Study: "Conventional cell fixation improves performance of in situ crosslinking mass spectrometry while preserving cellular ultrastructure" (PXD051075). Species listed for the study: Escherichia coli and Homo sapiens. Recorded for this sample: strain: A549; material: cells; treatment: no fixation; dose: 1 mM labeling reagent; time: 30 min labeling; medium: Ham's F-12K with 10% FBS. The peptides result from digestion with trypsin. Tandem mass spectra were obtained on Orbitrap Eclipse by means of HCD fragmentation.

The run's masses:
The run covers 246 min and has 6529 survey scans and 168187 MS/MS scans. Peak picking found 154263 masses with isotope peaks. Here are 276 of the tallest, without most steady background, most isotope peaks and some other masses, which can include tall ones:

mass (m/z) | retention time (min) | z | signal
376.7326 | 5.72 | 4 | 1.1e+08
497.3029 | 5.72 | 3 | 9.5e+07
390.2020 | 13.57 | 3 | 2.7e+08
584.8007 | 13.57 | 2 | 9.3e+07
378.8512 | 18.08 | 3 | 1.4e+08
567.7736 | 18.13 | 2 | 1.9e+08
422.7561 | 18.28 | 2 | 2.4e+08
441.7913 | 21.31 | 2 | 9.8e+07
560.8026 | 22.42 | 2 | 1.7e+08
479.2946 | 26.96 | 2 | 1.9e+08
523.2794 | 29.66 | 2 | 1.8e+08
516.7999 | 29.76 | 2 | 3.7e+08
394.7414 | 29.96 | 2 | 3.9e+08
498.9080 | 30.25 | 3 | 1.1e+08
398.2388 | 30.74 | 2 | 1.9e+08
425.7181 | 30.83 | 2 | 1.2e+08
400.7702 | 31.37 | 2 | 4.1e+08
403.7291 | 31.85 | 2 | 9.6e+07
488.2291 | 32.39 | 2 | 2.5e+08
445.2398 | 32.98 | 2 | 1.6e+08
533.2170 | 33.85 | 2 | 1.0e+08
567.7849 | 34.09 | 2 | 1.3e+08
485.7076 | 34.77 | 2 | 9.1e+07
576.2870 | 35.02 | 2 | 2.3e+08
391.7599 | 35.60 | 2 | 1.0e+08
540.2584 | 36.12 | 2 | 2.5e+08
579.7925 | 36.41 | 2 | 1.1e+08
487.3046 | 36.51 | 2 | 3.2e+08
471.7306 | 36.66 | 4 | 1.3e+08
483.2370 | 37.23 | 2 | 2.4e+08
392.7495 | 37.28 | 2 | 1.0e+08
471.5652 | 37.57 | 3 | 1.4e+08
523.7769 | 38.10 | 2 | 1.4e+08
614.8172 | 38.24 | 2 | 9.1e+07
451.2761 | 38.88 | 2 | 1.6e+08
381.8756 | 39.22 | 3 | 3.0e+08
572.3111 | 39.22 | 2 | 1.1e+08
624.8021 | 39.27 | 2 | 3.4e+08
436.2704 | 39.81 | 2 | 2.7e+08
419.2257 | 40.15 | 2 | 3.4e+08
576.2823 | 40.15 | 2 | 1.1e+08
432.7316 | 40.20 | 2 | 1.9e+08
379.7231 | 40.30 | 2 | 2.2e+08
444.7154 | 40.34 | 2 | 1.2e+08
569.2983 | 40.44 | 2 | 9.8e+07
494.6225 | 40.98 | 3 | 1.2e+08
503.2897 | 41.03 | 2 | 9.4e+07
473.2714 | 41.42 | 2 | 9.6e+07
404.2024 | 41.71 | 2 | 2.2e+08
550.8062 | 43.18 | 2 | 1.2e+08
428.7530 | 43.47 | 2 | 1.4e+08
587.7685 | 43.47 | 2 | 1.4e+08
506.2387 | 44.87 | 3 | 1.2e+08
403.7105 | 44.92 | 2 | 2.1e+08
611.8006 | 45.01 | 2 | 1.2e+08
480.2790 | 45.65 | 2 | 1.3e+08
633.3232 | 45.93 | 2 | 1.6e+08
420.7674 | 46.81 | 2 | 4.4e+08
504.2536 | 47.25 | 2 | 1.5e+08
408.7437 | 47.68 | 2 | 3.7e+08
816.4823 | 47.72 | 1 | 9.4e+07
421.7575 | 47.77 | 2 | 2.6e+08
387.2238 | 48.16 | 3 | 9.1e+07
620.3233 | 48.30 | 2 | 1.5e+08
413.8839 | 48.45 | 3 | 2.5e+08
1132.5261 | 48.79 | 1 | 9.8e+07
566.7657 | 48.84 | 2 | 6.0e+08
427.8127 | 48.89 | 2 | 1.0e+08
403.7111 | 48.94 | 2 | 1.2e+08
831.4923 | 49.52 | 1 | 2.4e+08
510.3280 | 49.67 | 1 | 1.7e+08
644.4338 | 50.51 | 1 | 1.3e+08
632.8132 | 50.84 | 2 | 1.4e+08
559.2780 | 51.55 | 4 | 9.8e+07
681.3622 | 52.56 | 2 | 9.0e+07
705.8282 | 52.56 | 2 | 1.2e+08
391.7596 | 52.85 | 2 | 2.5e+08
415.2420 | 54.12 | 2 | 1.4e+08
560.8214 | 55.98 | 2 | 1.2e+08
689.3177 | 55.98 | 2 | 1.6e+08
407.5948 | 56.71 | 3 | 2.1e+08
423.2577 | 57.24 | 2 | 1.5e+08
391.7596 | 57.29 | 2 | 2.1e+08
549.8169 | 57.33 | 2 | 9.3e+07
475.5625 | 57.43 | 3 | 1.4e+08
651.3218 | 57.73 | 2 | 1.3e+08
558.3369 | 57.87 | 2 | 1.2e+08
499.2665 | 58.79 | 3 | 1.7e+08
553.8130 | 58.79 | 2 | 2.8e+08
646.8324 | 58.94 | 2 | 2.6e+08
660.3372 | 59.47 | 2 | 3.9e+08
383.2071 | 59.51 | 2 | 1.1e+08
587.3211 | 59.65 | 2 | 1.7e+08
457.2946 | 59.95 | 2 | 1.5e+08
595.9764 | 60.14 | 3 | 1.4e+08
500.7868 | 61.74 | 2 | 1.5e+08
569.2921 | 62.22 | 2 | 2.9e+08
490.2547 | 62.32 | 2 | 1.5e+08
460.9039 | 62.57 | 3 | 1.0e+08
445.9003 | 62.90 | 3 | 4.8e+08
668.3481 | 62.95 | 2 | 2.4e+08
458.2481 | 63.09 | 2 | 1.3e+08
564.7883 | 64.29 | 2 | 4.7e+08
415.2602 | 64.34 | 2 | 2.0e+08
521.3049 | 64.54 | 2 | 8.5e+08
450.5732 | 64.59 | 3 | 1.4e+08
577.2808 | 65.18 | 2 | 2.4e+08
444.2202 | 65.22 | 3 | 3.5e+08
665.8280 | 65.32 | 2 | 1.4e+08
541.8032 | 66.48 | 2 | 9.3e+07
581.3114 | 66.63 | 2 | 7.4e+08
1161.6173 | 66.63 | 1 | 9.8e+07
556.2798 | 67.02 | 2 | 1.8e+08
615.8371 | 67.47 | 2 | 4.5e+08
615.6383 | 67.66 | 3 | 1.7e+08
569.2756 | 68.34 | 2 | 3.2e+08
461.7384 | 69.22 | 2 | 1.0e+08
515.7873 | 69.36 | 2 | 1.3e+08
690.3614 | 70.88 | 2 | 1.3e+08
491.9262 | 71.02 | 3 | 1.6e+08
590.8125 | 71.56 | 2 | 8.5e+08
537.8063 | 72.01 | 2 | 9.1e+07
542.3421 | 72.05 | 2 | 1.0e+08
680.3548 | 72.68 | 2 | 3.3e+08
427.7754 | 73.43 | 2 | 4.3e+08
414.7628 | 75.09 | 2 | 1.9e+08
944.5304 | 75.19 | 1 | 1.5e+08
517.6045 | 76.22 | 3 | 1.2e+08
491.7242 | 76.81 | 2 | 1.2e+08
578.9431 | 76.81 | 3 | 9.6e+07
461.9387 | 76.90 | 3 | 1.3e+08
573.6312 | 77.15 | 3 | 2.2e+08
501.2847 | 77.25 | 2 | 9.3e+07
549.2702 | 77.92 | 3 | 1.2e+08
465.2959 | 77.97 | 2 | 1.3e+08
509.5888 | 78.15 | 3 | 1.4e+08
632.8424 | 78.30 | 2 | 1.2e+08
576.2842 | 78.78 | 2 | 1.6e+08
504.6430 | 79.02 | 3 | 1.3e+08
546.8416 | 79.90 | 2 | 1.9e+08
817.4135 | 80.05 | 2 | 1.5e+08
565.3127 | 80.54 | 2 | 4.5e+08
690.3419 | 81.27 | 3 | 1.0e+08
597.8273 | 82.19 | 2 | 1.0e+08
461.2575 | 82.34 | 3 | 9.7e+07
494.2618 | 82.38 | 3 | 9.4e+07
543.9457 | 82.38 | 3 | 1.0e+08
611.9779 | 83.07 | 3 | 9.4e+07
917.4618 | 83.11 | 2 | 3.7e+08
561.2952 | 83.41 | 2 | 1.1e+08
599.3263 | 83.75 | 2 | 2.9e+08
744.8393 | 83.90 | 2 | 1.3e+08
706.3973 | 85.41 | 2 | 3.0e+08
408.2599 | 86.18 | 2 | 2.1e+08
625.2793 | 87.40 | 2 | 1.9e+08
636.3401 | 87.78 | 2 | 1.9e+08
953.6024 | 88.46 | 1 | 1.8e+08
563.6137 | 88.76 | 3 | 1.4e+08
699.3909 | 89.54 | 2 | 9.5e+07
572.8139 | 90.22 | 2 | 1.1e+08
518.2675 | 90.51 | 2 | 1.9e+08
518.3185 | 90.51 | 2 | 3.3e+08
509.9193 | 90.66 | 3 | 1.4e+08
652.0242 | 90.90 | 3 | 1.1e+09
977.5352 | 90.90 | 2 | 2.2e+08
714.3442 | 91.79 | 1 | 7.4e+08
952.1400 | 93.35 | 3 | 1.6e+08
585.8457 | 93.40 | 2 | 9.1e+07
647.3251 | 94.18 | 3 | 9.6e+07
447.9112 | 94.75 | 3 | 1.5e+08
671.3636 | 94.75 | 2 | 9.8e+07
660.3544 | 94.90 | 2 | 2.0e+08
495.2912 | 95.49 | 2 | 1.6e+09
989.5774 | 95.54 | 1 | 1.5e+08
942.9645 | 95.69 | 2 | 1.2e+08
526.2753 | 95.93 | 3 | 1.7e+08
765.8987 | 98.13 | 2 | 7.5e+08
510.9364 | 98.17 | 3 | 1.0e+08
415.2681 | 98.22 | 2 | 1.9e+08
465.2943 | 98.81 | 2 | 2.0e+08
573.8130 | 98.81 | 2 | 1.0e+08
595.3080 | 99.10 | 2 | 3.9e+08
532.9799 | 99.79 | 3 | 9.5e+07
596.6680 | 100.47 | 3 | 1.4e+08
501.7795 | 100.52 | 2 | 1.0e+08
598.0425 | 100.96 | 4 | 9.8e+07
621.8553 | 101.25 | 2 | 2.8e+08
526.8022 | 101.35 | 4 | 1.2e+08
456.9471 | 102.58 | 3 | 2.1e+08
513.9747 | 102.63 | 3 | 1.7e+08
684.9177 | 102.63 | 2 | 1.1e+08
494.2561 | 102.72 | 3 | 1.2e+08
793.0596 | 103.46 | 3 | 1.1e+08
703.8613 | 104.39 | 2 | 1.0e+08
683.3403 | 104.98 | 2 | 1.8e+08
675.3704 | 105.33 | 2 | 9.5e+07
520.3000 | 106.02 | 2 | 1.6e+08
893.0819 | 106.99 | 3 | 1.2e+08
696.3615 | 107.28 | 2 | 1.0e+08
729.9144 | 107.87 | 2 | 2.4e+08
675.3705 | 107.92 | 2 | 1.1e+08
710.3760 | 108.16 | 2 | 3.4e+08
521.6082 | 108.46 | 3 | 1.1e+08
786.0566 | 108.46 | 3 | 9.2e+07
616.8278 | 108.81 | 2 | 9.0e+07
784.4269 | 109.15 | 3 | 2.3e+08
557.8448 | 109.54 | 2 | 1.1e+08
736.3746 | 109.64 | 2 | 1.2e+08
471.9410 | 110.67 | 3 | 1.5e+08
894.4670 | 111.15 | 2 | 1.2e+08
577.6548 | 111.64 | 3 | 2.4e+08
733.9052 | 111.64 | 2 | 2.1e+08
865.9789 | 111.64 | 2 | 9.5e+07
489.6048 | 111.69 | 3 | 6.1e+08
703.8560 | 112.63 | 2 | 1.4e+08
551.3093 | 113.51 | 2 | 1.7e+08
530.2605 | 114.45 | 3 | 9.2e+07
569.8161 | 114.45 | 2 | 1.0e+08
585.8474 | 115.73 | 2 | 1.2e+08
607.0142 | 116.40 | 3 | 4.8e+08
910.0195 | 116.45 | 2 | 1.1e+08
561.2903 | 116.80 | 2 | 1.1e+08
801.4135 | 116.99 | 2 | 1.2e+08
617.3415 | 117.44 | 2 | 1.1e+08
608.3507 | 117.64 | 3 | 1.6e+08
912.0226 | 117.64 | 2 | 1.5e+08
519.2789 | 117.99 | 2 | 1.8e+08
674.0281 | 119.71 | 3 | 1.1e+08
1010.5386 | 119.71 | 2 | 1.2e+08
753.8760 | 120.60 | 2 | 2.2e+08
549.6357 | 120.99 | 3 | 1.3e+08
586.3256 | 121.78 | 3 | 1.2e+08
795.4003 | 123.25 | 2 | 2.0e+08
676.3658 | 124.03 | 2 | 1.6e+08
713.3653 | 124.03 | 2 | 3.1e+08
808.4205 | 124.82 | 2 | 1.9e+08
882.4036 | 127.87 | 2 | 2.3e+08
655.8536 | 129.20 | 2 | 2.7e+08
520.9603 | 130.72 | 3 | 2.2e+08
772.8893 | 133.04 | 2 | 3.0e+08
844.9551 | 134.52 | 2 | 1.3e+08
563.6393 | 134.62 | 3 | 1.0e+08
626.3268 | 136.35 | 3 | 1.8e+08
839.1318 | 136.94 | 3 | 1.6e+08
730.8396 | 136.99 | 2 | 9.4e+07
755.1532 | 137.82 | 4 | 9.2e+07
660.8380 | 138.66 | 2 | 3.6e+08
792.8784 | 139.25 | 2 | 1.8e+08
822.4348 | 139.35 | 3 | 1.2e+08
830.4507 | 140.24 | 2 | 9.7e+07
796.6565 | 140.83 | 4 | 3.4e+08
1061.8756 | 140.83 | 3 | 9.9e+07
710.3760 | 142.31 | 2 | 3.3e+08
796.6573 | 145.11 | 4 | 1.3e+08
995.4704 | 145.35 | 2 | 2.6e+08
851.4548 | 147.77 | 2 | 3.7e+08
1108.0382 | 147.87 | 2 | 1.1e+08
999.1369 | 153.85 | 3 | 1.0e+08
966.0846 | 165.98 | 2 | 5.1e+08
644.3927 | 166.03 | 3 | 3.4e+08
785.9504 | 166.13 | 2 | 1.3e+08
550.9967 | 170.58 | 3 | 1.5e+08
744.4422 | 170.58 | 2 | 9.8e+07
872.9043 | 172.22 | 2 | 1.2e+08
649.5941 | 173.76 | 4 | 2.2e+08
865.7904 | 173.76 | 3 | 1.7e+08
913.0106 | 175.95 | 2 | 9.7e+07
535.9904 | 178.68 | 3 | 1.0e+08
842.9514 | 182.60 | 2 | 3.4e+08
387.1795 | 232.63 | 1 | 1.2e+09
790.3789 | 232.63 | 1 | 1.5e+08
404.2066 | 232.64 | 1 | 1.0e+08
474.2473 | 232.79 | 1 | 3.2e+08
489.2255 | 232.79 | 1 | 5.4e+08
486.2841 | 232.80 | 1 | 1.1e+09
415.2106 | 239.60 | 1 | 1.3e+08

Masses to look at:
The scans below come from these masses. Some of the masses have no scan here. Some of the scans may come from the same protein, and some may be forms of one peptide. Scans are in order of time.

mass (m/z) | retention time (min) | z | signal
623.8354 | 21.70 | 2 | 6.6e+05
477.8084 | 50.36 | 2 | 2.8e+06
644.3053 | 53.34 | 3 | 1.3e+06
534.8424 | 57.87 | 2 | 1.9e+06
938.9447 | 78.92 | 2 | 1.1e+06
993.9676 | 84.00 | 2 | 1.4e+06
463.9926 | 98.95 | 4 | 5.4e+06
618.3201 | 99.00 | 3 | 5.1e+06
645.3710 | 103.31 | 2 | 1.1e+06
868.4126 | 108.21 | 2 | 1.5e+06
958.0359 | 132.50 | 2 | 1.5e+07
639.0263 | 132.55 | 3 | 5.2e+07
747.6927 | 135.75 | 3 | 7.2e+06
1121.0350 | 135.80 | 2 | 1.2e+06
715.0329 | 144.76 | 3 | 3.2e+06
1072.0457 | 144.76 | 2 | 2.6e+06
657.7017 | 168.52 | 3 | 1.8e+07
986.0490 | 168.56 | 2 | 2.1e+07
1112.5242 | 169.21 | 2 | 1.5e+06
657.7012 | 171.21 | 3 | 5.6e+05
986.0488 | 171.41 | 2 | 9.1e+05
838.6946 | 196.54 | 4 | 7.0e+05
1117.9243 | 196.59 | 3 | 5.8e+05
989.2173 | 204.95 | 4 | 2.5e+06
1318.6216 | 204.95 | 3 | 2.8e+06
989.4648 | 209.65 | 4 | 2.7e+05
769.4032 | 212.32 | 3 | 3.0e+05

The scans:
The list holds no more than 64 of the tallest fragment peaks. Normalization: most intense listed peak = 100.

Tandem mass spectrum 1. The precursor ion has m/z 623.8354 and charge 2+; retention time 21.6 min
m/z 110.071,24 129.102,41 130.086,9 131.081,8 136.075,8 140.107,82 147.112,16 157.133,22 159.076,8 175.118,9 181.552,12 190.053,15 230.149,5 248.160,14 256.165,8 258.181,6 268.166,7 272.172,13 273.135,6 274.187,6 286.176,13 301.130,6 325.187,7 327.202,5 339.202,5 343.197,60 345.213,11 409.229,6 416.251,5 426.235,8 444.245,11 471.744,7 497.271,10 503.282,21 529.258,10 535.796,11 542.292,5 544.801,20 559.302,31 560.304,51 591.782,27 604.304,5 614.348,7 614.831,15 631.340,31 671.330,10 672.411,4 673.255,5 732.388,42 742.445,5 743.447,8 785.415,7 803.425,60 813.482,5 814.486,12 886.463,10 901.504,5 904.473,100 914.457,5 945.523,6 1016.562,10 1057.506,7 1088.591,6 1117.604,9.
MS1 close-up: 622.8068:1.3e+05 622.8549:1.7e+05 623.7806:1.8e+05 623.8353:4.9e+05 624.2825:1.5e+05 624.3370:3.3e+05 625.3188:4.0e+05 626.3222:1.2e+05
Identified fragments:
904.473	y10
803.425	y9
343.197	b3
560.304	y6
732.388	y8
129.102	y1-H2O
631.340	y7
503.282	y5
544.801	y11(2+)
147.112	y1
614.831	precursor-H2O(2+)
248.160	y2
286.176	int K(prop)T
444.245	b4
535.796	y11-H2O(2+)
886.463	y10-H2O
497.271	b5-H2O
130.086	y1-NH3
426.235	b4-H2O
159.076	b2
256.165	int AK(prop)
131.081	a2
268.166	int K(prop)T-H2O
325.187	b3-H2O
785.415	y9-H2O
258.181	int K(prop)T-CO
1088.591	y11
416.251	a4
542.292	y6-H2O
230.149	y2-H2O
Hits:
#1 SAK(prop)TATAGPGTTK | high, 90%
Protein: Microtubule-associated protein 1B (MAP1B, P46821)

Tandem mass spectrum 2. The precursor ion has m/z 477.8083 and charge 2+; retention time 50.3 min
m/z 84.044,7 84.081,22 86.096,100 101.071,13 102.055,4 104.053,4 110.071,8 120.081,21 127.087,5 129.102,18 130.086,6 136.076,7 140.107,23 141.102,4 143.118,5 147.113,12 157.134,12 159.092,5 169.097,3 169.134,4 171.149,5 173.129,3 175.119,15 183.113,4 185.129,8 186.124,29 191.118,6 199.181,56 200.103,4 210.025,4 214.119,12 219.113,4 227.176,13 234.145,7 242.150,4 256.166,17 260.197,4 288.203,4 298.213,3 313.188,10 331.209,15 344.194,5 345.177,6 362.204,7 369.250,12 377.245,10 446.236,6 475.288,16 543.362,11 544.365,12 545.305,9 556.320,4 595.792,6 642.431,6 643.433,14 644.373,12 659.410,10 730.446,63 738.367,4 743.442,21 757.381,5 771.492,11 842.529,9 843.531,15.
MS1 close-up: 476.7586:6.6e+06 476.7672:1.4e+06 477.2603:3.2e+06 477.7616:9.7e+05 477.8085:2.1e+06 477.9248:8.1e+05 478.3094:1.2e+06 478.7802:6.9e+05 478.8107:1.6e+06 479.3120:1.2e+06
Identified fragments:
86.096	imm. L/I
175.119	y1
101.071	imm. Q
157.134	a2
369.250	int AK(prop)I
543.362	y4
313.188	b3
185.129	b2
84.044	imm. Q-NH3
642.431	y5
288.203	y2
Hits:
#1 IAQVAK(prop)IR | low, 55%
Protein: Erlin-1 (ERLIN1, O75477), if the peptide is right

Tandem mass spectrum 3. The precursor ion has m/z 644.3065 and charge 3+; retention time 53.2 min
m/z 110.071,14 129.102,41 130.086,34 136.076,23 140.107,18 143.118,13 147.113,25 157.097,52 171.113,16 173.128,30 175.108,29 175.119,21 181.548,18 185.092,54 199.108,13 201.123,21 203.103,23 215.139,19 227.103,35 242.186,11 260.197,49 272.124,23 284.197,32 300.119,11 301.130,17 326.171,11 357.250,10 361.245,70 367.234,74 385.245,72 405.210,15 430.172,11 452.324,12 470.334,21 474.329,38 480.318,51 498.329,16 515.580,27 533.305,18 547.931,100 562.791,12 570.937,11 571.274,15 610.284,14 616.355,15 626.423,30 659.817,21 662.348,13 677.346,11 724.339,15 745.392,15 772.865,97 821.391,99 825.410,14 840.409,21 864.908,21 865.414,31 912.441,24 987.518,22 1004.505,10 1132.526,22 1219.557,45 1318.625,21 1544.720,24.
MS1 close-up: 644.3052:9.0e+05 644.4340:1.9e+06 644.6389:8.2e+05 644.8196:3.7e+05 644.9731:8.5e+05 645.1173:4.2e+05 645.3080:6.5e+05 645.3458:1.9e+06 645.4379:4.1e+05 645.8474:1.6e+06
Identified fragments:
547.931	y14(3+)
821.391	y14(2+)
772.865	y13(2+)
185.092	b2-H2O
1219.557	y10
865.414	y15(2+) iso1
175.108	a2
912.441	y7
1544.720	y13
272.124	b3-H2O
136.076	imm. Y
203.103	b2
1132.526	y9
659.817	y11(2+)
864.908	y15(2+)
175.119	y1
1318.625	y11
533.305	y4
724.339	y12(2+)
405.210	y3
825.410	y6
610.284	y10(2+)
662.348	y5
326.171	int PEV
Hits:
#1 TTSPPEVSGYSYEKTER | very high, 99%
Protein: Microtubule-associated protein 1B (MAP1B, P46821)

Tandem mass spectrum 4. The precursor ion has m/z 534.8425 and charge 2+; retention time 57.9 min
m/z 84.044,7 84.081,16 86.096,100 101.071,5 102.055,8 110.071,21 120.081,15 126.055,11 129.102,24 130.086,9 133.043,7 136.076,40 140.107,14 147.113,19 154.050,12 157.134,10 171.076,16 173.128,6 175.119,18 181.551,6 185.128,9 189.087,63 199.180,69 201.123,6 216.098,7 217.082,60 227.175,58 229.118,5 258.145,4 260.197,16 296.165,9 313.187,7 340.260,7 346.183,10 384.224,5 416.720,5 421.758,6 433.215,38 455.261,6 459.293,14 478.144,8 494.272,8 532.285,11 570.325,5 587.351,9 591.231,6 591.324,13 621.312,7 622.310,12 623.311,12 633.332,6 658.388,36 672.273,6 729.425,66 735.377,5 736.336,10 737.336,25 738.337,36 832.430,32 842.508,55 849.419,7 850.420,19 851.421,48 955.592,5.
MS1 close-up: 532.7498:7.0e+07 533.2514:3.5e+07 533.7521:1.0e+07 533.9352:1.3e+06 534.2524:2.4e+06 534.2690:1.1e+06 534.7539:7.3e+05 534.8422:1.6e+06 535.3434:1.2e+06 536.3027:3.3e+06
Identified fragments:
86.096	imm. L/I
199.180	a2
729.425	y6
227.175	b2
842.508	y7
658.388	y5
129.102	y1-H2O
147.113	y1
84.081	imm. K-NH3
459.293	y3
130.086	y1-NH3
587.351	y4
84.044	imm. Q-NH3
340.260	b3
455.261	int AAQK(prop)
421.758	y7(2+)
955.592	y8
384.224	int AQK(prop)
570.325	y4-NH3
101.071	imm. Q
258.145	y2-NH3
Hits:
#1 LLIAAQK(prop)QK | high, 90%
Protein: Erlin-1 (ERLIN1, O75477) (or a close relative)

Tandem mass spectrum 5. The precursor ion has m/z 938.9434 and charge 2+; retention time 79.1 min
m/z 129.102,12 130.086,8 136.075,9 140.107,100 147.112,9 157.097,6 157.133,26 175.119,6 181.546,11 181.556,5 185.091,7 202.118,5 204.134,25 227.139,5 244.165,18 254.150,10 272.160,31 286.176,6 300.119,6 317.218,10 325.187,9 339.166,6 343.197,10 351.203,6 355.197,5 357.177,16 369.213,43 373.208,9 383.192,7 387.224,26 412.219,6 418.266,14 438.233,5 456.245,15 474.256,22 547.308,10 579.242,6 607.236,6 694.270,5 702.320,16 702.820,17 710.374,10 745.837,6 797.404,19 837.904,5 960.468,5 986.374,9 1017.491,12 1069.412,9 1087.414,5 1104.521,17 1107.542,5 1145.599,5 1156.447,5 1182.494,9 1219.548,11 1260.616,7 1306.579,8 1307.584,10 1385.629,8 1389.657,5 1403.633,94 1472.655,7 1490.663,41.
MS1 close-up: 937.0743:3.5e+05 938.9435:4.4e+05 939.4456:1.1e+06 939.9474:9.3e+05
Identified fragments:
1403.633	y13
369.213	b3-H2O
1490.663	y14
272.160	int K(prop)S
387.224	b3
204.134	y2
474.256	b4
797.404	y7
244.165	int K(prop)S-CO
702.820	y13(2+) iso1
1104.521	y10
702.320	y13(2+)
456.245	b4-H2O
418.266	y4
1017.491	y9
129.102	y1-H2O
1219.548	y11
1307.584	y12 iso1
710.374	y6
254.150	int K(prop)S-H2O
547.308	y5
317.218	y3
147.112	y1
136.075	imm. Y
373.208	int TK(prop)S
1385.629	y13-H2O
1306.579	y12
130.086	y1-NH3
1472.655	y14-H2O
185.091	b2-H2O
607.236	int PSDSGY
300.119	int PSD
745.837	y14(2+)
286.176	int TK(prop)
837.904	y15(2+)
960.468	y8
355.197	int TK(prop)S-H2O
Hits:
#1 TTK(prop)SPSDSGYSYETIGK | high, 90%
Protein: Microtubule-associated protein 1B (MAP1B, P46821)

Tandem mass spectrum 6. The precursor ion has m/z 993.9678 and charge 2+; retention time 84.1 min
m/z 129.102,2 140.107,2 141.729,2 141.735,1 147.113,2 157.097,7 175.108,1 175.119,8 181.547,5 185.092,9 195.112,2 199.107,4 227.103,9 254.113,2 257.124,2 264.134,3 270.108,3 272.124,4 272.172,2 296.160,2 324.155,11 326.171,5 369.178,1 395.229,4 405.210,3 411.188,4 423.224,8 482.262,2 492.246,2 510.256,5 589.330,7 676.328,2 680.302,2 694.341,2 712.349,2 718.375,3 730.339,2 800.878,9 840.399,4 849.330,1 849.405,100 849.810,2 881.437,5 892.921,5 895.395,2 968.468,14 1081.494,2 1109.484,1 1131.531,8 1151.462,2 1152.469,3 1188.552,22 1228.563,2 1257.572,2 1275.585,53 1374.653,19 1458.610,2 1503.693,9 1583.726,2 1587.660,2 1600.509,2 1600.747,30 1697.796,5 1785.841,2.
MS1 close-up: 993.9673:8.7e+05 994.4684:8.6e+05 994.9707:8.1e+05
Against scan 3, the neutral mass is about 56.02 Da heavier. Shared peaks include scan 3's y1 and y3. Moved by the same mass: that scan's y4 to 589.330, y5 to 718.375, y6 to 881.437, y7 to 968.468, y9 to 1188.552.
Identified fragments:
849.405	y14(2+)
1275.585	y10
1600.747	y13
1188.552	y9
1374.653	y11
968.468	y7
324.155	int PPE
1503.693	y12
227.103	int PE
185.092	b2-H2O
800.878	y13(2+)
423.224	int PPEV
175.119	y1
1131.531	y8
589.330	y4
881.437	y6
510.256	int PPEVS
892.921	y15(2+)
1697.796	y14
326.171	int PEV
840.399	y14-H2O(2+)
272.124	b3-H2O
411.188	int SPPE
199.107	int PE-CO
718.375	y5
405.210	y3
712.349	b7
694.341	b7-H2O
195.112	int PP
1257.572	y10-H2O
1583.726	y13-NH3
369.178	b4-H2O
175.108	a2
Hits:
#1 TTSPPEVSGYSYEK(prop)TER | high, 90%
Protein: Microtubule-associated protein 1B (MAP1B, P46821)

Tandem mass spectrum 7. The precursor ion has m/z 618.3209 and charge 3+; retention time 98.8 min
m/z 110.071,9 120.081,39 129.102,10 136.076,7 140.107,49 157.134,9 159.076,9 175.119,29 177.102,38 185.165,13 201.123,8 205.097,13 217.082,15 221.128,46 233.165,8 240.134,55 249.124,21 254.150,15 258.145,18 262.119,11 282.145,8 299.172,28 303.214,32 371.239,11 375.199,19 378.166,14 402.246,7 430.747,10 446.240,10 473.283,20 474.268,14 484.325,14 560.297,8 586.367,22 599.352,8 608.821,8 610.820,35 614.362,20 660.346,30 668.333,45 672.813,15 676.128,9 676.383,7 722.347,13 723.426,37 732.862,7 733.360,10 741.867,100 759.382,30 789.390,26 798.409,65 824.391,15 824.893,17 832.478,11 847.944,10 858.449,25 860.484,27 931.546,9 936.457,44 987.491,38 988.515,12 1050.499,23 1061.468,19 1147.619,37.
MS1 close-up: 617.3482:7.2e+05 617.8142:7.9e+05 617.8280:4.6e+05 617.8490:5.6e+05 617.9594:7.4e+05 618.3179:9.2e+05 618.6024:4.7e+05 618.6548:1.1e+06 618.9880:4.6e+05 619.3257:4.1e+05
Identified fragments:
741.867	y12(2+)
798.409	y13(2+)
240.134	b3-H2O
668.333	y11(2+)
120.081	imm. F
723.426	y6
610.820	y10(2+)
175.119	y1
299.172	int ALN
860.484	y7
586.367	y5
473.283	y4
258.145	b3
217.082	int DT
733.360	y12-NH3(2+)
430.747	y7(2+)
847.944	y14(2+)
159.076	b2
110.071	imm. H
560.297	y9(2+)
402.246	y3
732.862	y12-H2O(2+)
Hits:
#1 ASVLFDTMQHHLALNR | very high, 99%
Protein: Microtubule-associated protein 1B (MAP1B, P46821)
Apparently also in the isolation window: TFEVC(cam)DLPVR, charge 2, m/z 618.31; its peaks: b2 249.124, y3 371.239, b3 378.166, y4 484.325, y5 599.352, y6 759.382, y7 858.449, y8 987.491

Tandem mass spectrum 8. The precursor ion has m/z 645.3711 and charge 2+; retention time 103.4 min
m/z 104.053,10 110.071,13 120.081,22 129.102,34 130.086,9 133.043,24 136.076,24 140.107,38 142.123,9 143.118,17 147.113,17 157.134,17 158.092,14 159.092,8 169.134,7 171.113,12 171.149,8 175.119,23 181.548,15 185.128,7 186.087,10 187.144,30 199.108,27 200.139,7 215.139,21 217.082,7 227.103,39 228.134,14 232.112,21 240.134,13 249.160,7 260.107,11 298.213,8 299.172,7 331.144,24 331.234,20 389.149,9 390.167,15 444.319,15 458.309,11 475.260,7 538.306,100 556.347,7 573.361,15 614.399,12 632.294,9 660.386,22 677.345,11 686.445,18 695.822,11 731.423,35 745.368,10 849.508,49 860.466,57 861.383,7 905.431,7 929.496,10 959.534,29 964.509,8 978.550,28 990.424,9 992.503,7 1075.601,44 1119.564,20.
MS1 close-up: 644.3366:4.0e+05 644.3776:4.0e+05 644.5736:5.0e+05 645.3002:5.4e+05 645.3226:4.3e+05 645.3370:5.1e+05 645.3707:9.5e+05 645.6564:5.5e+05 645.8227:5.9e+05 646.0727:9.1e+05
Identified fragments:
538.306	y8(2+)
849.508	y6
1075.601	y8
129.102	y1-H2O
187.144	a2
978.550	y7
136.076	imm. Y
215.139	b2
331.234	y2
686.445	y5
147.113	y1
444.319	y3
390.167	int PEY
573.361	y4
130.086	y1-NH3
632.294	int PEYLE
Hits:
#1 LTPEYLELK(prop)K | high, 90%
Protein: Erlin-1 (ERLIN1, O75477)

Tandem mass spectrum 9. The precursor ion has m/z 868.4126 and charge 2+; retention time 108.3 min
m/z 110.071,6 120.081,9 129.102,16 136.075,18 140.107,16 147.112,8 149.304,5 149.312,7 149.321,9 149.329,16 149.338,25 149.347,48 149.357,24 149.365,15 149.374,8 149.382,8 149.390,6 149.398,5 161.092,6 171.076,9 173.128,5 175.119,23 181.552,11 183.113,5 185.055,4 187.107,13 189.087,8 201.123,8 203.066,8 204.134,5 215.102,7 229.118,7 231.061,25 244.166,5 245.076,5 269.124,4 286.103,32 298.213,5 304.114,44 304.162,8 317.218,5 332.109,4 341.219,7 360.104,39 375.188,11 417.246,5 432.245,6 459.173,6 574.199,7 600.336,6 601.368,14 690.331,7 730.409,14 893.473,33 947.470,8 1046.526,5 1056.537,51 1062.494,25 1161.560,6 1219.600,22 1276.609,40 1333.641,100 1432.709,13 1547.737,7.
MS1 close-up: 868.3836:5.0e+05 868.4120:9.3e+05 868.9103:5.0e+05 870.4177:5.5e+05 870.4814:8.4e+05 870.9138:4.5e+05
Identified fragments:
1333.641	y10
1056.537	y7
304.114	b3
1276.609	y9
893.473	y6
286.103	b3-H2O
175.119	y1
1219.600	y8
136.075	imm. Y
601.368	y4
730.409	y5
187.107	int DV-CO
1432.709	y11
171.076	b2-H2O
189.087	b2
203.066	int SD
304.162	y2
1547.737	y12
215.102	int DV
161.092	a2
417.246	y3
298.213	int K(prop)I
185.055	int SD-H2O
Hits:
#1 TSDVGGYYYEK(prop)IER | high, 90%
Protein: Microtubule-associated protein 1B (MAP1B, P46821)

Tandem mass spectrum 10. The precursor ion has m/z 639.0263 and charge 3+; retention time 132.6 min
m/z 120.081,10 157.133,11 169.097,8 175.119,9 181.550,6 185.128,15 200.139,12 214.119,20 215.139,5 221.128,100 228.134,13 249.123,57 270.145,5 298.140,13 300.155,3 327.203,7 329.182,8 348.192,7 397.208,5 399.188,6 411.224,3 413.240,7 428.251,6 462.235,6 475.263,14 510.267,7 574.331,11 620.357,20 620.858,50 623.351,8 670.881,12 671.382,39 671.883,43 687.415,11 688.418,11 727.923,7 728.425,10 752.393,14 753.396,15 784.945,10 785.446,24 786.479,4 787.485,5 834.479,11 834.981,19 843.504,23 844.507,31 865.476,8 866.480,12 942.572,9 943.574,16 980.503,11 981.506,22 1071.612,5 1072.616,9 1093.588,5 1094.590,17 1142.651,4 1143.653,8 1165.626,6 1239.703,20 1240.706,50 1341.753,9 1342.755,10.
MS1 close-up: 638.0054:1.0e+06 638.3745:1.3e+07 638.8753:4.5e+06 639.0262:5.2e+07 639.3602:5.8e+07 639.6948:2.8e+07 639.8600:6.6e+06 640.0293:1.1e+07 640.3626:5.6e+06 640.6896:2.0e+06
Identified fragments:
221.128	a2
249.123	b2
843.504	y8
620.357	y12(2+)
1239.703	y12
475.263	y4
298.140	int PAE
670.881	y13(2+)
687.415	y6
574.331	y5
120.081	imm. F
1342.755	b13 iso1
175.119	y1
942.572	y9
1341.753	b13
329.182	int NIT
327.203	int VNI
348.192	b3
462.235	b4
428.251	int VNIT
399.188	int TPAE
270.145	int TPA
397.208	int PAEV
1071.612	y10
1142.651	y11
786.479	y7
300.155	int AEV
Hits:
#1 TFVNITPAEVGVLVGKDR | very high, 99%
Protein: Profilin-1 (PFN1, P07737)
Apparently also in the isolation window: LALDIEIATYR, charge 2, m/z 639.36; its peaks: b2 185.128, b4 413.240, y4 510.267, y5 623.351, y6 752.393, y7 865.476, y8 980.503, y9 1093.588

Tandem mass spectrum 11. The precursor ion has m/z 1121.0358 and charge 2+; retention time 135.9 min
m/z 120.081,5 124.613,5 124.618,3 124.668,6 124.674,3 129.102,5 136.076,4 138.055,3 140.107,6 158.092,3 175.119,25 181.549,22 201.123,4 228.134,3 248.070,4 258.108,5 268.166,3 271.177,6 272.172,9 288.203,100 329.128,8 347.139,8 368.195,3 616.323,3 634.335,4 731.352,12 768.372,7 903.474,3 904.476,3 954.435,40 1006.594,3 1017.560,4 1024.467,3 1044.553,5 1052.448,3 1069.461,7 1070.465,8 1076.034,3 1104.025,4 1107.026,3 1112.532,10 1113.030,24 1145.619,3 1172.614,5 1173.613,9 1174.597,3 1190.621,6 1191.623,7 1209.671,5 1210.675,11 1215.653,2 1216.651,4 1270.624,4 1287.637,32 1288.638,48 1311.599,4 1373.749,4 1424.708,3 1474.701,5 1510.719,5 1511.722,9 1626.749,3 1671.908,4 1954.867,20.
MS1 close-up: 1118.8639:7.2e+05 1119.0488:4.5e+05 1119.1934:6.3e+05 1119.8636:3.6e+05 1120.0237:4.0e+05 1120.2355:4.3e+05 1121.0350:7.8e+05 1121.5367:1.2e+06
Identified fragments:
288.203	y2
1288.638	b11 iso1
954.435	y8
1287.637	b11
175.119	y1
1113.030	precursor-NH3(2+) iso1
731.352	b6
1112.532	precursor-NH3(2+)
1511.722	y13 iso1
1070.465	y9 iso1
329.128	b3-H2O
347.139	b3
1069.461	y9
768.372	y6
271.177	y2-NH3
1172.614	b10
1044.553	b9
1510.719	y13
120.081	imm. F
248.070	b2
201.123	int SL
616.323	b5
158.092	y1-NH3
Hits:
#1 C(cam)SVIRDSLLQDGEFSMDLR | very high, 99%
Protein: Profilin-1 (PFN1, P07737)

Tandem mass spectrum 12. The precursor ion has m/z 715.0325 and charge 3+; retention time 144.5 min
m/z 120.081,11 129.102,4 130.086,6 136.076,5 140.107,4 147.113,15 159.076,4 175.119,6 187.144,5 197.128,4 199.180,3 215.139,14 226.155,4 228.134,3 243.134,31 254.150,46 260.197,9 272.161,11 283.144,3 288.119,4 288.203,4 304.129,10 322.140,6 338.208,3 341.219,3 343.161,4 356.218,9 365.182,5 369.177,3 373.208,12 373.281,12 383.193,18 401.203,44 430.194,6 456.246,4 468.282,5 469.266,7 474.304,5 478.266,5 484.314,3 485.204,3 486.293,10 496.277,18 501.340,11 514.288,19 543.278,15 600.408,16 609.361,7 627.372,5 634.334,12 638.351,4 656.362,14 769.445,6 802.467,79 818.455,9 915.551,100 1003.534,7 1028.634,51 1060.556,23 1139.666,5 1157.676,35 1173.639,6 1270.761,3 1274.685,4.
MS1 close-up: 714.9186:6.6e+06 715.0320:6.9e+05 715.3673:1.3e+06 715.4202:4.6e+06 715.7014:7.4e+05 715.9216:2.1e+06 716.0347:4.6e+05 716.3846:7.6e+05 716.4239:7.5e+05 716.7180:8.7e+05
Identified fragments:
1060.556	y9
634.334	y5
120.081	imm. F
304.129	b3-H2O
818.455	y6
1003.534	y8
175.119	y1
322.140	b3
1173.639	y10
136.076	imm. Y
474.304	y4
1274.685	y11
288.203	y2
485.204	b4
Hits:
#1 SSFYVN(deam)GLTLGGQK(prop)C(cam)SVIR | low, 40%
Protein: Profilin-1 (PFN1, P07737), if the peptide is right

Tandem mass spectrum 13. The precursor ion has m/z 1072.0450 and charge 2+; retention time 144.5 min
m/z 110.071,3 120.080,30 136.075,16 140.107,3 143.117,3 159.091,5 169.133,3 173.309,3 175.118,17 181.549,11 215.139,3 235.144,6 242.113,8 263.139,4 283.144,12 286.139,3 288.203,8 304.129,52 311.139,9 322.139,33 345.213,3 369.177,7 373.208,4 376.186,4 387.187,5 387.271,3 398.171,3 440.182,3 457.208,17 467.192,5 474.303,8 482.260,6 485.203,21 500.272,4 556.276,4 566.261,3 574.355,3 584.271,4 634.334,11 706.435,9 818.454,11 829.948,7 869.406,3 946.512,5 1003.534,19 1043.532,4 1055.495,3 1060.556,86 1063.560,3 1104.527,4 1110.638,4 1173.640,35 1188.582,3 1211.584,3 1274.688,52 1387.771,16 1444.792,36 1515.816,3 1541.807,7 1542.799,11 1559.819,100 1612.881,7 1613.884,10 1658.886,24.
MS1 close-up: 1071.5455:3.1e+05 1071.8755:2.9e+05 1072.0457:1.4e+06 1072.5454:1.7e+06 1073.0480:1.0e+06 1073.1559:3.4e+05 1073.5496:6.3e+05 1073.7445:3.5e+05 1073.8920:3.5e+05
Identified fragments:
1559.819	y14
1060.556	y9
1274.688	y11
304.129	b3-H2O
1444.792	y13
1173.640	y10
322.139	b3
120.080	imm. F
1658.886	y15
485.203	b4
1003.534	y8
175.118	y1
457.208	a4
136.075	imm. Y
1387.771	y12
283.144	int FY-CO
634.334	y5
1542.799	y14-NH3
818.454	y6
311.139	int FY
474.303	y4
288.203	y2
829.948	y15(2+)
1541.807	y14-H2O
235.144	int YV-CO
946.512	y7
467.192	b4-H2O
387.187	int N(deam)GLT
263.139	int YV
1043.532	y9-NH3
584.271	b5
556.276	a5
398.171	int SFY
566.261	b5-H2O
387.271	y3
286.139	int N(deam)GL
869.406	b8
215.139	int LT
Hits:
#1 SSFYVN(deam)GLTLGGQK(prop)C(cam)SVIR | high, 90%
Protein: Profilin-1 (PFN1, P07737)

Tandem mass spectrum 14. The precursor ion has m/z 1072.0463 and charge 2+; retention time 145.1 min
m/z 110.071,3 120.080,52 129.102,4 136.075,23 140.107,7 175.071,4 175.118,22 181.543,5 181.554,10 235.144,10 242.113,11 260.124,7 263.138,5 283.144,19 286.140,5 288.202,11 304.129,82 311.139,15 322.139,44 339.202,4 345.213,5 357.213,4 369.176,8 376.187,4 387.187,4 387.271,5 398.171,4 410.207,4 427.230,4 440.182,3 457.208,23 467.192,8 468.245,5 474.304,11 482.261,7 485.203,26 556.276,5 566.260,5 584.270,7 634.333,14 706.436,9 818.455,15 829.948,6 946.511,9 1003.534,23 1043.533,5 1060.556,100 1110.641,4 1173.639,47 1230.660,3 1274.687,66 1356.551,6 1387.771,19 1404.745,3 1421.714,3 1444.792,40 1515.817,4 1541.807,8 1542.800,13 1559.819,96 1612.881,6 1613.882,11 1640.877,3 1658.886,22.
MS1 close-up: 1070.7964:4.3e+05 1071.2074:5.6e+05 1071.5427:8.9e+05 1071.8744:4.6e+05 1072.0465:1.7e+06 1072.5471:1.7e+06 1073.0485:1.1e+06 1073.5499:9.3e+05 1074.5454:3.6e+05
Same precursor as scan 13. The peaks in common include scan 13's y9, y10, y11, y12, y13, y14, y15 and y15(2+).
Identified fragments:
1060.556	y9
1559.819	y14
304.129	b3-H2O
1274.687	y11
120.080	imm. F
1173.639	y10
322.139	b3
1444.792	y13
485.203	b4
136.075	imm. Y
1003.534	y8
457.208	a4
175.118	y1
1658.886	y15
283.144	int FY-CO
1387.771	y12
311.139	int FY
818.455	y6
634.333	y5
1542.800	y14-NH3
288.202	y2
474.304	y4
235.144	int YV-CO
946.511	y7
1541.807	y14-H2O
467.192	b4-H2O
584.270	b5
829.948	y15(2+)
556.276	a5
286.140	int N(deam)GL
387.271	y3
566.260	b5-H2O
263.138	int YV
1043.533	y9-NH3
427.230	int GGQK(prop)
398.171	int SFY
387.187	int N(deam)GLT
410.207	int FYV
175.071	b2
1640.877	y15-H2O
Hits:
#1 SSFYVN(deam)GLTLGGQK(prop)C(cam)SVIR | high, 90%
Protein: Profilin-1 (PFN1, P07737)

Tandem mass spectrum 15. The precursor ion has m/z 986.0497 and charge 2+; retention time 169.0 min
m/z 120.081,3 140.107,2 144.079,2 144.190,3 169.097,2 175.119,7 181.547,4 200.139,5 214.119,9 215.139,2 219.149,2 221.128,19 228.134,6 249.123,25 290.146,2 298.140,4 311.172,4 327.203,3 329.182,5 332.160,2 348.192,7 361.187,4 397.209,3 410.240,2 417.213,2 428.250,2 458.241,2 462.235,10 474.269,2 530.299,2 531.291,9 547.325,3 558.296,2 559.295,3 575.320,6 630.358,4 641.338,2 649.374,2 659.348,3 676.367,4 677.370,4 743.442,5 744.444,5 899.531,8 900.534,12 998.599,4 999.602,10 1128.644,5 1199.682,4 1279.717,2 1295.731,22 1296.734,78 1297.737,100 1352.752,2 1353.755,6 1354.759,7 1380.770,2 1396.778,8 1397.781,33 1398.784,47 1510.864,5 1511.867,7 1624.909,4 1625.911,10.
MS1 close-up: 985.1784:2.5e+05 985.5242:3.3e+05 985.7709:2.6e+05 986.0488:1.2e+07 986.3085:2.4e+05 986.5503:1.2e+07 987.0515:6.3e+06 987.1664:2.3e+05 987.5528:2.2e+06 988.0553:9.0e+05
Against scan 10, the neutral mass is about 56.03 Da heavier. The peaks in common include scan 10's b2, b3, b4 and y1. Moved by the same mass: that scan's y4 to 531.291, y5 to 630.358, y6 to 743.442, y8 to 899.531, y9 to 998.599.
Identified fragments:
249.123	b2
1295.731	y12
221.128	a2
462.235	b4
531.291	y4
899.531	y8
1396.778	y13
175.119	y1
348.192	b3
575.320	b5
329.182	int NIT
743.442	y6
311.172	int NIT-H2O
361.187	int FVN
630.358	y5
676.367	b6
998.599	y9
298.140	int PAE
120.081	imm. F
327.203	int VNI
397.209	int PAEV
547.325	a5
474.269	y3
290.146	y2
558.296	b5-NH3
428.250	int VNIT
Hits:
#1 TFVNITPAEVGVLVGK(prop)DR | high, 90%
Protein: Profilin-1 (PFN1, P07737)

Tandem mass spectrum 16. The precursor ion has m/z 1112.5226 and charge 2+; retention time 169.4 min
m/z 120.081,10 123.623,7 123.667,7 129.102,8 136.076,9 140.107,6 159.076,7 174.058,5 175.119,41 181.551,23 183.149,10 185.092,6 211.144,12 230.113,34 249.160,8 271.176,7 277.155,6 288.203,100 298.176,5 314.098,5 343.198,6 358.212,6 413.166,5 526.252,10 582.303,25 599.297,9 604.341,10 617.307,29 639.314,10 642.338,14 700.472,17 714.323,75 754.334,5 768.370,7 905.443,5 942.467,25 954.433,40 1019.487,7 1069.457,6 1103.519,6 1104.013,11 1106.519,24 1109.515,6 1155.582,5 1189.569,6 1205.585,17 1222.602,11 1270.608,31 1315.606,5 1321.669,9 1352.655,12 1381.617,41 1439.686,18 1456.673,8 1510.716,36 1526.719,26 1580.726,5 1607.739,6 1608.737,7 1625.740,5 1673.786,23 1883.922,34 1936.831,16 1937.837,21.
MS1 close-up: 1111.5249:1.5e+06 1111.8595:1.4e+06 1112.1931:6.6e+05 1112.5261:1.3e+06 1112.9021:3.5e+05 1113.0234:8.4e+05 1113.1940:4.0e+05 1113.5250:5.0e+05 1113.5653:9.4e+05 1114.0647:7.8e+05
Identified fragments:
288.203	y2
714.323	b6
175.119	y1
954.433	y8
1510.716	y13
1270.608	b11
1937.837	b17 iso1
1936.831	b17
1104.013	precursor-NH3(2+)
120.081	imm. F
599.297	b5
1456.673	b13
768.370	y6
271.176	y2-NH3
1608.737	y14-H2O iso1
1069.457	y9
1103.519	precursor-H2O(2+)
1607.739	y14-H2O
1155.582	b10
1625.740	y14
Hits:
#1 C(pyrocam)SVIRDSLLQDGEFSMDLR | very low, 35%
Protein: Profilin-1 (PFN1, P07737), if the peptide is right

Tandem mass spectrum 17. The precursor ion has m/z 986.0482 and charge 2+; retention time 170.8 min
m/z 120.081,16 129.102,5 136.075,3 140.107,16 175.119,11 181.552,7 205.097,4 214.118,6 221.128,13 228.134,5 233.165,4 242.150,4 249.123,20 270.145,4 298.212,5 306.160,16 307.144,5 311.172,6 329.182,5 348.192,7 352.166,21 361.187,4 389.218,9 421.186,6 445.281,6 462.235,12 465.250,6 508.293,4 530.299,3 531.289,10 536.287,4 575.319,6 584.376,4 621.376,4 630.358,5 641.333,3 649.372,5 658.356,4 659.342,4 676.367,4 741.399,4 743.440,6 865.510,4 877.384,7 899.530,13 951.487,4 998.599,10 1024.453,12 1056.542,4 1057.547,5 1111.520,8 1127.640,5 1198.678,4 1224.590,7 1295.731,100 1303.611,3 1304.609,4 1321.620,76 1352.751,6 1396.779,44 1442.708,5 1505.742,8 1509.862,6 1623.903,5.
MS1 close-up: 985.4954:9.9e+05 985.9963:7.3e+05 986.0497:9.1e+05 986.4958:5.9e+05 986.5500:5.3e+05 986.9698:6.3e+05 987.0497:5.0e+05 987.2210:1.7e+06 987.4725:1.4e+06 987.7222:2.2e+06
The same precursor as scan 15, but 2 min later. Recurring here: that scan's y1, y4, y5, y6, y8, y9, y12 and y13.
Identified fragments:
1295.731	y12
1396.779	y13
249.123	b2
120.081	imm. F
899.530	y8
221.128	a2
462.235	b4
175.119	y1
531.289	y4
998.599	y9
348.192	b3
743.440	y6
575.319	b5
311.172	int NIT-H2O
1509.862	y14
214.118	int VN
228.134	int NI
329.182	int NIT
630.358	y5
1127.640	y10
1623.903	y15
242.150	int GK(prop)
1198.678	y11
659.342	b6-NH3
658.356	b6-H2O
676.367	b6
361.187	int FVN
270.145	int TPA
Hits:
#1 TFVNITPAEVGVLVGK(prop)DR | high, 85%
Protein: Profilin-1 (PFN1, P07737)

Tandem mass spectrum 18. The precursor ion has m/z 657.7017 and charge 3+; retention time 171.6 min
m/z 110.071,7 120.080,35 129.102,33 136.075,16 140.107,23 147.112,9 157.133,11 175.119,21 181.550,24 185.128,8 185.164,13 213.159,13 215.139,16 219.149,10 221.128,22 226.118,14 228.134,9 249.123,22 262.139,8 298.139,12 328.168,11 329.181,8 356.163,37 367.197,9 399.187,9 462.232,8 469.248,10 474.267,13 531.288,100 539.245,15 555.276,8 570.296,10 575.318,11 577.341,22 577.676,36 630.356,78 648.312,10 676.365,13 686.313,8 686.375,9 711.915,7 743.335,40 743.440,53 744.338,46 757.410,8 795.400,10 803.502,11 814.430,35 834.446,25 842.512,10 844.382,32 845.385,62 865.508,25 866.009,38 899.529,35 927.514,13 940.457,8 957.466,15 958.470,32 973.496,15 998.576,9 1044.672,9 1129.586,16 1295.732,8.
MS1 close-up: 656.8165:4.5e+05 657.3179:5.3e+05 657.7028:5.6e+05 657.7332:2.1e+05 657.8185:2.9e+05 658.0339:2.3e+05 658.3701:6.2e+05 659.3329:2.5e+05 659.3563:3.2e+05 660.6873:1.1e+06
The same neutral mass as scan 17, at another charge. Shared peaks include scan 17's b5, b6, y1, y4, y5, y6, y8 and y12.
Identified fragments:
531.288	y4
630.356	y5
743.440	y6
899.529	y8
120.080	imm. F
221.128	a2
249.123	b2
175.119	y1
1129.586	b11
973.496	b9
474.267	y3
676.365	b6
298.139	int PAE
575.318	b5
842.512	y7
399.187	int TPAE
329.181	int NIT
462.232	b4
1295.732	y12
Hits:
#1 TFVNITPAEVGVLVGK(prop)DR | high, 90%
Protein: Profilin-1 (PFN1, P07737)

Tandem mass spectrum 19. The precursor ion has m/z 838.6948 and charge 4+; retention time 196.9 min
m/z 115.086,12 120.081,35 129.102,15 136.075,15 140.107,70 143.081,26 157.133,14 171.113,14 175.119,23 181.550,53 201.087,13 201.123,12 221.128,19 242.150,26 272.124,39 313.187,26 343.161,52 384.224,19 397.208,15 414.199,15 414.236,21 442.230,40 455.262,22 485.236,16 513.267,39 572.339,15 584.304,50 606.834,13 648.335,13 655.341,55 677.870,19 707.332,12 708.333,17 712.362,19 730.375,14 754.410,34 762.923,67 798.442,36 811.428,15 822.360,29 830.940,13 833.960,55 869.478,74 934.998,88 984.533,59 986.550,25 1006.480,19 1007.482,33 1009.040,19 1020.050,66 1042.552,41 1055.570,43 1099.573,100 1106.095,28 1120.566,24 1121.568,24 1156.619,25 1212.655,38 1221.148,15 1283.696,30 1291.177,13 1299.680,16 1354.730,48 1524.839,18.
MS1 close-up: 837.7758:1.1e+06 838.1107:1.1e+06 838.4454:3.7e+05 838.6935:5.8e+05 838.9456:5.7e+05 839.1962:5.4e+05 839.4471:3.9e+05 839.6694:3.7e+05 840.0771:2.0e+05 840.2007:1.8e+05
Identified fragments:
1099.573	y10
934.998	y19(2+)
869.478	y18(2+)
762.923	y15(2+)
1020.050	y21(2+)
984.533	y20(2+)
833.960	y17(2+)
655.341	b8
343.161	b4
584.304	b7
1354.730	y13
1055.570	y22(2+)
1042.552	y9
442.230	b5
513.267	b6
272.124	b3
1212.655	y11
798.442	y16(2+)
754.410	b9
1283.696	y12
1106.095	y23(2+)
313.187	int AVAA
143.081	b2
242.150	int AVA
1156.619	y24(2+)
175.119	y1
414.236	a5
677.870	y13(2+)
1524.839	y15
1299.680	y28(2+)
811.428	b10
171.113	int AV
201.087	int AE
606.834	y11(2+)
1291.177	y28-NH3(2+)
115.086	a2
Hits:
#1 AAEAVAAAVGTGATTAAVMAAAGIAAIGPAKELEAER | very high, 99%
Protein: Microtubule-associated protein 1B (MAP1B, P46821)

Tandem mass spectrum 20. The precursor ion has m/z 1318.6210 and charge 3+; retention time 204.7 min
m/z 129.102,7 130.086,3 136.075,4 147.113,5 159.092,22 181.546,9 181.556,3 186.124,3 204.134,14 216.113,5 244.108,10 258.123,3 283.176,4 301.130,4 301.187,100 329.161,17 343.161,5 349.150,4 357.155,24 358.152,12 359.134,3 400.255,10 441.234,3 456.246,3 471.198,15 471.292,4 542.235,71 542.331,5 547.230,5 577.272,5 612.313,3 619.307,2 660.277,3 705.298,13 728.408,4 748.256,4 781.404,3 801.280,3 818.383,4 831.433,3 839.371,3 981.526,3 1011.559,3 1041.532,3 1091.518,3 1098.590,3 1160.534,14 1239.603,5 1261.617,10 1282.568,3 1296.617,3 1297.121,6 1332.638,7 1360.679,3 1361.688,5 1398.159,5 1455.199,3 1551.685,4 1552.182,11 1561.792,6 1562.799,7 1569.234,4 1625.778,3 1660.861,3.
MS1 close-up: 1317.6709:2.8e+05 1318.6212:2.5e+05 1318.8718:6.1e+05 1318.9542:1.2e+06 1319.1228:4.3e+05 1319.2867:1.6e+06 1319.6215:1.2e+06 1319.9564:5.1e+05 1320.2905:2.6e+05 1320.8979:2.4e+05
Identified fragments:
301.187	y3
542.235	b5
357.155	b3
159.092	imm. W
329.161	a3
471.198	b4
204.134	y2
1160.534	b10
705.298	b6
358.152	int GWN
244.108	int GW
400.255	y4
129.102	y1-H2O
1562.799	y15 iso1
1297.121	y25(2+) iso1
1561.792	y15
147.113	y1
343.161	int IDN
542.331	y6
216.113	int GW-CO
349.150	int NAY
818.383	b7
471.292	y5
728.408	y7
136.075	imm. Y
301.130	int WN
283.176	y3-H2O
1098.590	y11
186.124	y2-H2O
456.246	int IDNL
1011.559	y10
612.313	int PSVWAA
1296.617	y25(2+)
781.404	y15(2+)
1660.861	y16
258.123	int WA
130.086	y1-NH3
Hits:
#1 (ac)-AGWNAYIDNLMADGTC(cam)QDAAIVGYKDSPSVWAAVPGK | very high, 99%
Protein: Profilin-1 (PFN1, P07737)

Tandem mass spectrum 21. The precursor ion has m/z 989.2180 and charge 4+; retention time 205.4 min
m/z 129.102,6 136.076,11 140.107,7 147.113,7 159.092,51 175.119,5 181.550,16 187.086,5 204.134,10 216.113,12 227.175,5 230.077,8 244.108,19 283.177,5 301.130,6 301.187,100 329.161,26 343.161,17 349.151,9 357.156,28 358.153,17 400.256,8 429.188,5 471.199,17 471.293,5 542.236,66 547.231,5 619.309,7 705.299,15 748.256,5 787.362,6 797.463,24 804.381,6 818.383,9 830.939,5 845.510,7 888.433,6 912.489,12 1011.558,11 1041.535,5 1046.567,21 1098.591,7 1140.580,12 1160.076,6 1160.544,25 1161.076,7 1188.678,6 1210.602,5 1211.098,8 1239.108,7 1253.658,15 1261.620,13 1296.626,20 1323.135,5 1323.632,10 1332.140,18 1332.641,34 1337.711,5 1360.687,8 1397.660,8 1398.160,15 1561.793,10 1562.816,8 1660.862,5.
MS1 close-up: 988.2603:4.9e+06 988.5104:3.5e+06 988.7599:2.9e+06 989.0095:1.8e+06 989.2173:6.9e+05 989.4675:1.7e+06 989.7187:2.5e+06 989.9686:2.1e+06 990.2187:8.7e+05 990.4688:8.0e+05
The same neutral mass as scan 20, in a different charge state. Shared peaks include that scan's y3, y4, y5, y10, y11, y15, y16 and y25(2+).
Identified fragments:
301.187	y3
542.236	b5
159.092	imm. W
1332.641	y26(2+) iso1
357.156	b3
329.161	a3
1160.544	b10
1296.626	y25(2+)
244.108	int GW
1332.140	y26(2+)
343.161	int IDN
358.153	int GWN
471.199	b4
705.299	b6
1398.160	y27(2+) iso1
216.113	int GW-CO
1011.558	y10
136.076	imm. Y
204.134	y2
1323.632	y26-NH3(2+)
1561.793	y15
818.383	b7
349.151	int NAY
230.077	int DN
400.256	y4
1211.098	y23(2+) iso1
1397.660	y27(2+)
147.113	y1
1239.108	y24(2+)
1098.591	y11
1160.076	y22(2+)
129.102	y1-H2O
301.130	int WN
888.433	y26(3+)
1323.135	y26-H2O(2+)
830.939	y16(2+)
1660.862	y16
471.293	y5
1210.602	y23(2+)
429.188	int GWNA
283.177	y3-H2O
Hits:
#1 (ac)-AGWNAYIDNLMADGTC(cam)QDAAIVGYKDSPSVWAAVPGK | very high, 99%
Protein: Profilin-1 (PFN1, P07737)

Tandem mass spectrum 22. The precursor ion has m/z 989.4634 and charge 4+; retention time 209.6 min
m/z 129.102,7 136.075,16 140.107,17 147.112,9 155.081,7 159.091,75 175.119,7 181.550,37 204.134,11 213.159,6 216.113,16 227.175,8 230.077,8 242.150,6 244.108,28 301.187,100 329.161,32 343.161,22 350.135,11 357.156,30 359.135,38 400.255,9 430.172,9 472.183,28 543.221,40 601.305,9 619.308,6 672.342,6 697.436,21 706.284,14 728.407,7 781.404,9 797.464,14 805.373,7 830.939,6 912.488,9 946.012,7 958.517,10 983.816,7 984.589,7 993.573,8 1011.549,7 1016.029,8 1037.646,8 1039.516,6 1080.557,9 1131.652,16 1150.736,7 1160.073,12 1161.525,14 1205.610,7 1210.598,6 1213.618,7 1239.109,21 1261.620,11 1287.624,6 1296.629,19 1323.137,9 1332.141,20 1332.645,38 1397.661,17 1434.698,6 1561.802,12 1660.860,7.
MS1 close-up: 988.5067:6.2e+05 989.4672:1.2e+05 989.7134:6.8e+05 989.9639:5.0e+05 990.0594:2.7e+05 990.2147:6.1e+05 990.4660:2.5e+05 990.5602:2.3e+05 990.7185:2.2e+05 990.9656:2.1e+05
Relative to scan 21, the neutral mass is about 0.98 Da heavier. The peaks in common include scan 21's y16, y16(2+), y22(2+), y23(2+), y24(2+), y25(2+), y26(2+) and y27(2+). Moved by the same mass: that scan's b10 to 1161.525.
Identified fragments:
301.187	y3
159.091	imm. W
1332.645	y26(2+) iso1
329.161	int WAA
244.108	int GW
343.161	int IDN
1239.109	y24(2+)
1332.141	y26(2+)
1296.629	y25(2+)
1397.661	y27(2+)
216.113	int GW-CO
136.075	imm. Y
1161.525	b10
1160.073	y22(2+)
1561.802	y15
204.134	y2
958.517	y19(2+)
400.255	y4
781.404	y15(2+)
1323.137	y26-H2O(2+)
147.112	y1
230.077	int DN
1016.029	y20(2+)
1213.618	y12
129.102	y1-H2O
155.081	int PG
1660.860	y16
728.407	y7
1210.598	y23(2+)
242.150	int AAV
213.159	int IV
1287.624	y25-H2O(2+)
830.939	y16(2+)
Hits:
#1 (carb)-AGWNAYIDNLMADGTC(cam)QDAAIVGYKDSPSVWAAVPGK | moderate, 70%
Protein: Profilin-1 (PFN1, P07737), if the peptide is right

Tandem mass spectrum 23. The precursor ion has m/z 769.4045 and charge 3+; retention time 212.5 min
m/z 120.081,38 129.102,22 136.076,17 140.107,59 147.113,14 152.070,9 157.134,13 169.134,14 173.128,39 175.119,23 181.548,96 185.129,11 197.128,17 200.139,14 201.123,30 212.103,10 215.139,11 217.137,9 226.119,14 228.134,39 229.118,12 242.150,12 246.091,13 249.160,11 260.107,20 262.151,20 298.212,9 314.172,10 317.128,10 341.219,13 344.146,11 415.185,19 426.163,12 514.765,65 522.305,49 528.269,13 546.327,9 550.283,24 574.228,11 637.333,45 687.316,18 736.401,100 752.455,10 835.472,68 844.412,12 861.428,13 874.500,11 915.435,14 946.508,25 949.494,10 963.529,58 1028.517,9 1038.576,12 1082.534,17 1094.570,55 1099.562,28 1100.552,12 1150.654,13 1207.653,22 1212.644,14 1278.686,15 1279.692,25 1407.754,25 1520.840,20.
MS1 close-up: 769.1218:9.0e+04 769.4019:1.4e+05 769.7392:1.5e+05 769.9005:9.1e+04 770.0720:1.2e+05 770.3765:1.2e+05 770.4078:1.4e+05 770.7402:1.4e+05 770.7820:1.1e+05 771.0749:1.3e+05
Identified fragments:
736.401	y6
835.472	y7
514.765	b8(2+)
963.529	y8
1094.570	y9
522.305	y4
637.333	y5
173.128	int LS-CO
228.134	b2
120.081	imm. F
201.123	int LS
1099.562	b9
946.508	y8-NH3
550.283	b9(2+)
175.119	y1
1207.653	y10
260.107	int MQ
262.151	y2
1082.534	b9-NH3
1278.686	y11
200.139	a2
1212.644	b10
157.134	int AL-CO
341.219	b3
185.129	int AL
314.172	int VVD
1028.517	b8
Hits:
#1 INLNC(cam)TQK(prop)ALMQVVDFLSR | high, 90%
Protein: NIF3-like protein 1 (NIF3L1, Q9GZT8)

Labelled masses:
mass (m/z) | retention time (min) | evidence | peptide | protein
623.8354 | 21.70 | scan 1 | SAK(prop)TATAGPGTTK | MAP1B
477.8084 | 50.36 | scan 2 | IAQVAK(prop)IR (uncertain) | ERLIN1, if the peptide is right
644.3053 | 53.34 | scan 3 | TTSPPEVSGYSYEKTER | MAP1B
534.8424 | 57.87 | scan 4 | LLIAAQK(prop)QK | ERLIN1 (or a close relative)
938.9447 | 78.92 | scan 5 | TTK(prop)SPSDSGYSYETIGK | MAP1B
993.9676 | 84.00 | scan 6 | TTSPPEVSGYSYEK(prop)TER | MAP1B
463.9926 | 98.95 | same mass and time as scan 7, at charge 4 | ASVLFDTMQHHLALNR | MAP1B
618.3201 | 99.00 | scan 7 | ASVLFDTMQHHLALNR | MAP1B
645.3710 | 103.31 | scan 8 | LTPEYLELK(prop)K | ERLIN1
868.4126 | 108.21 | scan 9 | TSDVGGYYYEK(prop)IER | MAP1B
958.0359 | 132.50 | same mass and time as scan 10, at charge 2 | TFVNITPAEVGVLVGKDR | PFN1
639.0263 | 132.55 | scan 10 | TFVNITPAEVGVLVGKDR | PFN1
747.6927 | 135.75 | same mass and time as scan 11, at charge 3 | C(cam)SVIRDSLLQDGEFSMDLR | PFN1
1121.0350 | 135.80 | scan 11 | C(cam)SVIRDSLLQDGEFSMDLR | PFN1
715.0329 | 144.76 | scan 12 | SSFYVN(deam)GLTLGGQK(prop)C(cam)SVIR (only a guess) | PFN1, if the peptide is right
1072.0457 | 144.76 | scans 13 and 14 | SSFYVN(deam)GLTLGGQK(prop)C(cam)SVIR | PFN1
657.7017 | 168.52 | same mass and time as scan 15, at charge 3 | TFVNITPAEVGVLVGK(prop)DR | PFN1
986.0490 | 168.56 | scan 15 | TFVNITPAEVGVLVGK(prop)DR | PFN1
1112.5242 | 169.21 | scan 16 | C(pyrocam)SVIRDSLLQDGEFSMDLR (only a guess) | PFN1, if the peptide is right
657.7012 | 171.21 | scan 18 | TFVNITPAEVGVLVGK(prop)DR | PFN1
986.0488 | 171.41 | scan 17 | TFVNITPAEVGVLVGK(prop)DR | PFN1
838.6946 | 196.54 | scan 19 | AAEAVAAAVGTGATTAAVMAAAGIAAIGPAKELEAER | MAP1B
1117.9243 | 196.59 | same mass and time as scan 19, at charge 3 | AAEAVAAAVGTGATTAAVMAAAGIAAIGPAKELEAER | MAP1B
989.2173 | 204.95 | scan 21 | (ac)-AGWNAYIDNLMADGTC(cam)QDAAIVGYKDSPSVWAAVPGK | PFN1
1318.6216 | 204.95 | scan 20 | (ac)-AGWNAYIDNLMADGTC(cam)QDAAIVGYKDSPSVWAAVPGK | PFN1
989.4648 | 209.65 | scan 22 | (carb)-AGWNAYIDNLMADGTC(cam)QDAAIVGYKDSPSVWAAVPGK (uncertain) | PFN1, if the peptide is right
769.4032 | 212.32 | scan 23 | INLNC(cam)TQK(prop)ALMQVVDFLSR | NIF3L1

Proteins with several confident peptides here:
- Scans 1, 3, 5, 6, 7, 9 and 19: 6 peptides of Microtubule-associated protein 1B (MAP1B, P46821). These scans cover residues 791-827, 1834-1849, 1898-1928, 1963-1979 and 2331-2343 of its 2468 residues.
- Scans 4 and 8: 2 peptides of Erlin-1 (ERLIN1, O75477). These scans cover residues 195-203 and 278-287 of its 348 residues. 1 of the peptides could also come from a close relative. Scan 2 may belong here too.
- Scans 10, 11, 13, 14, 15, 17, 18, 20 and 21: 4 peptides of Profilin-1 (PFN1, P07737). These scans cover residues 2-89 of its 140 residues. Scans 12, 16 and 22 may belong here too.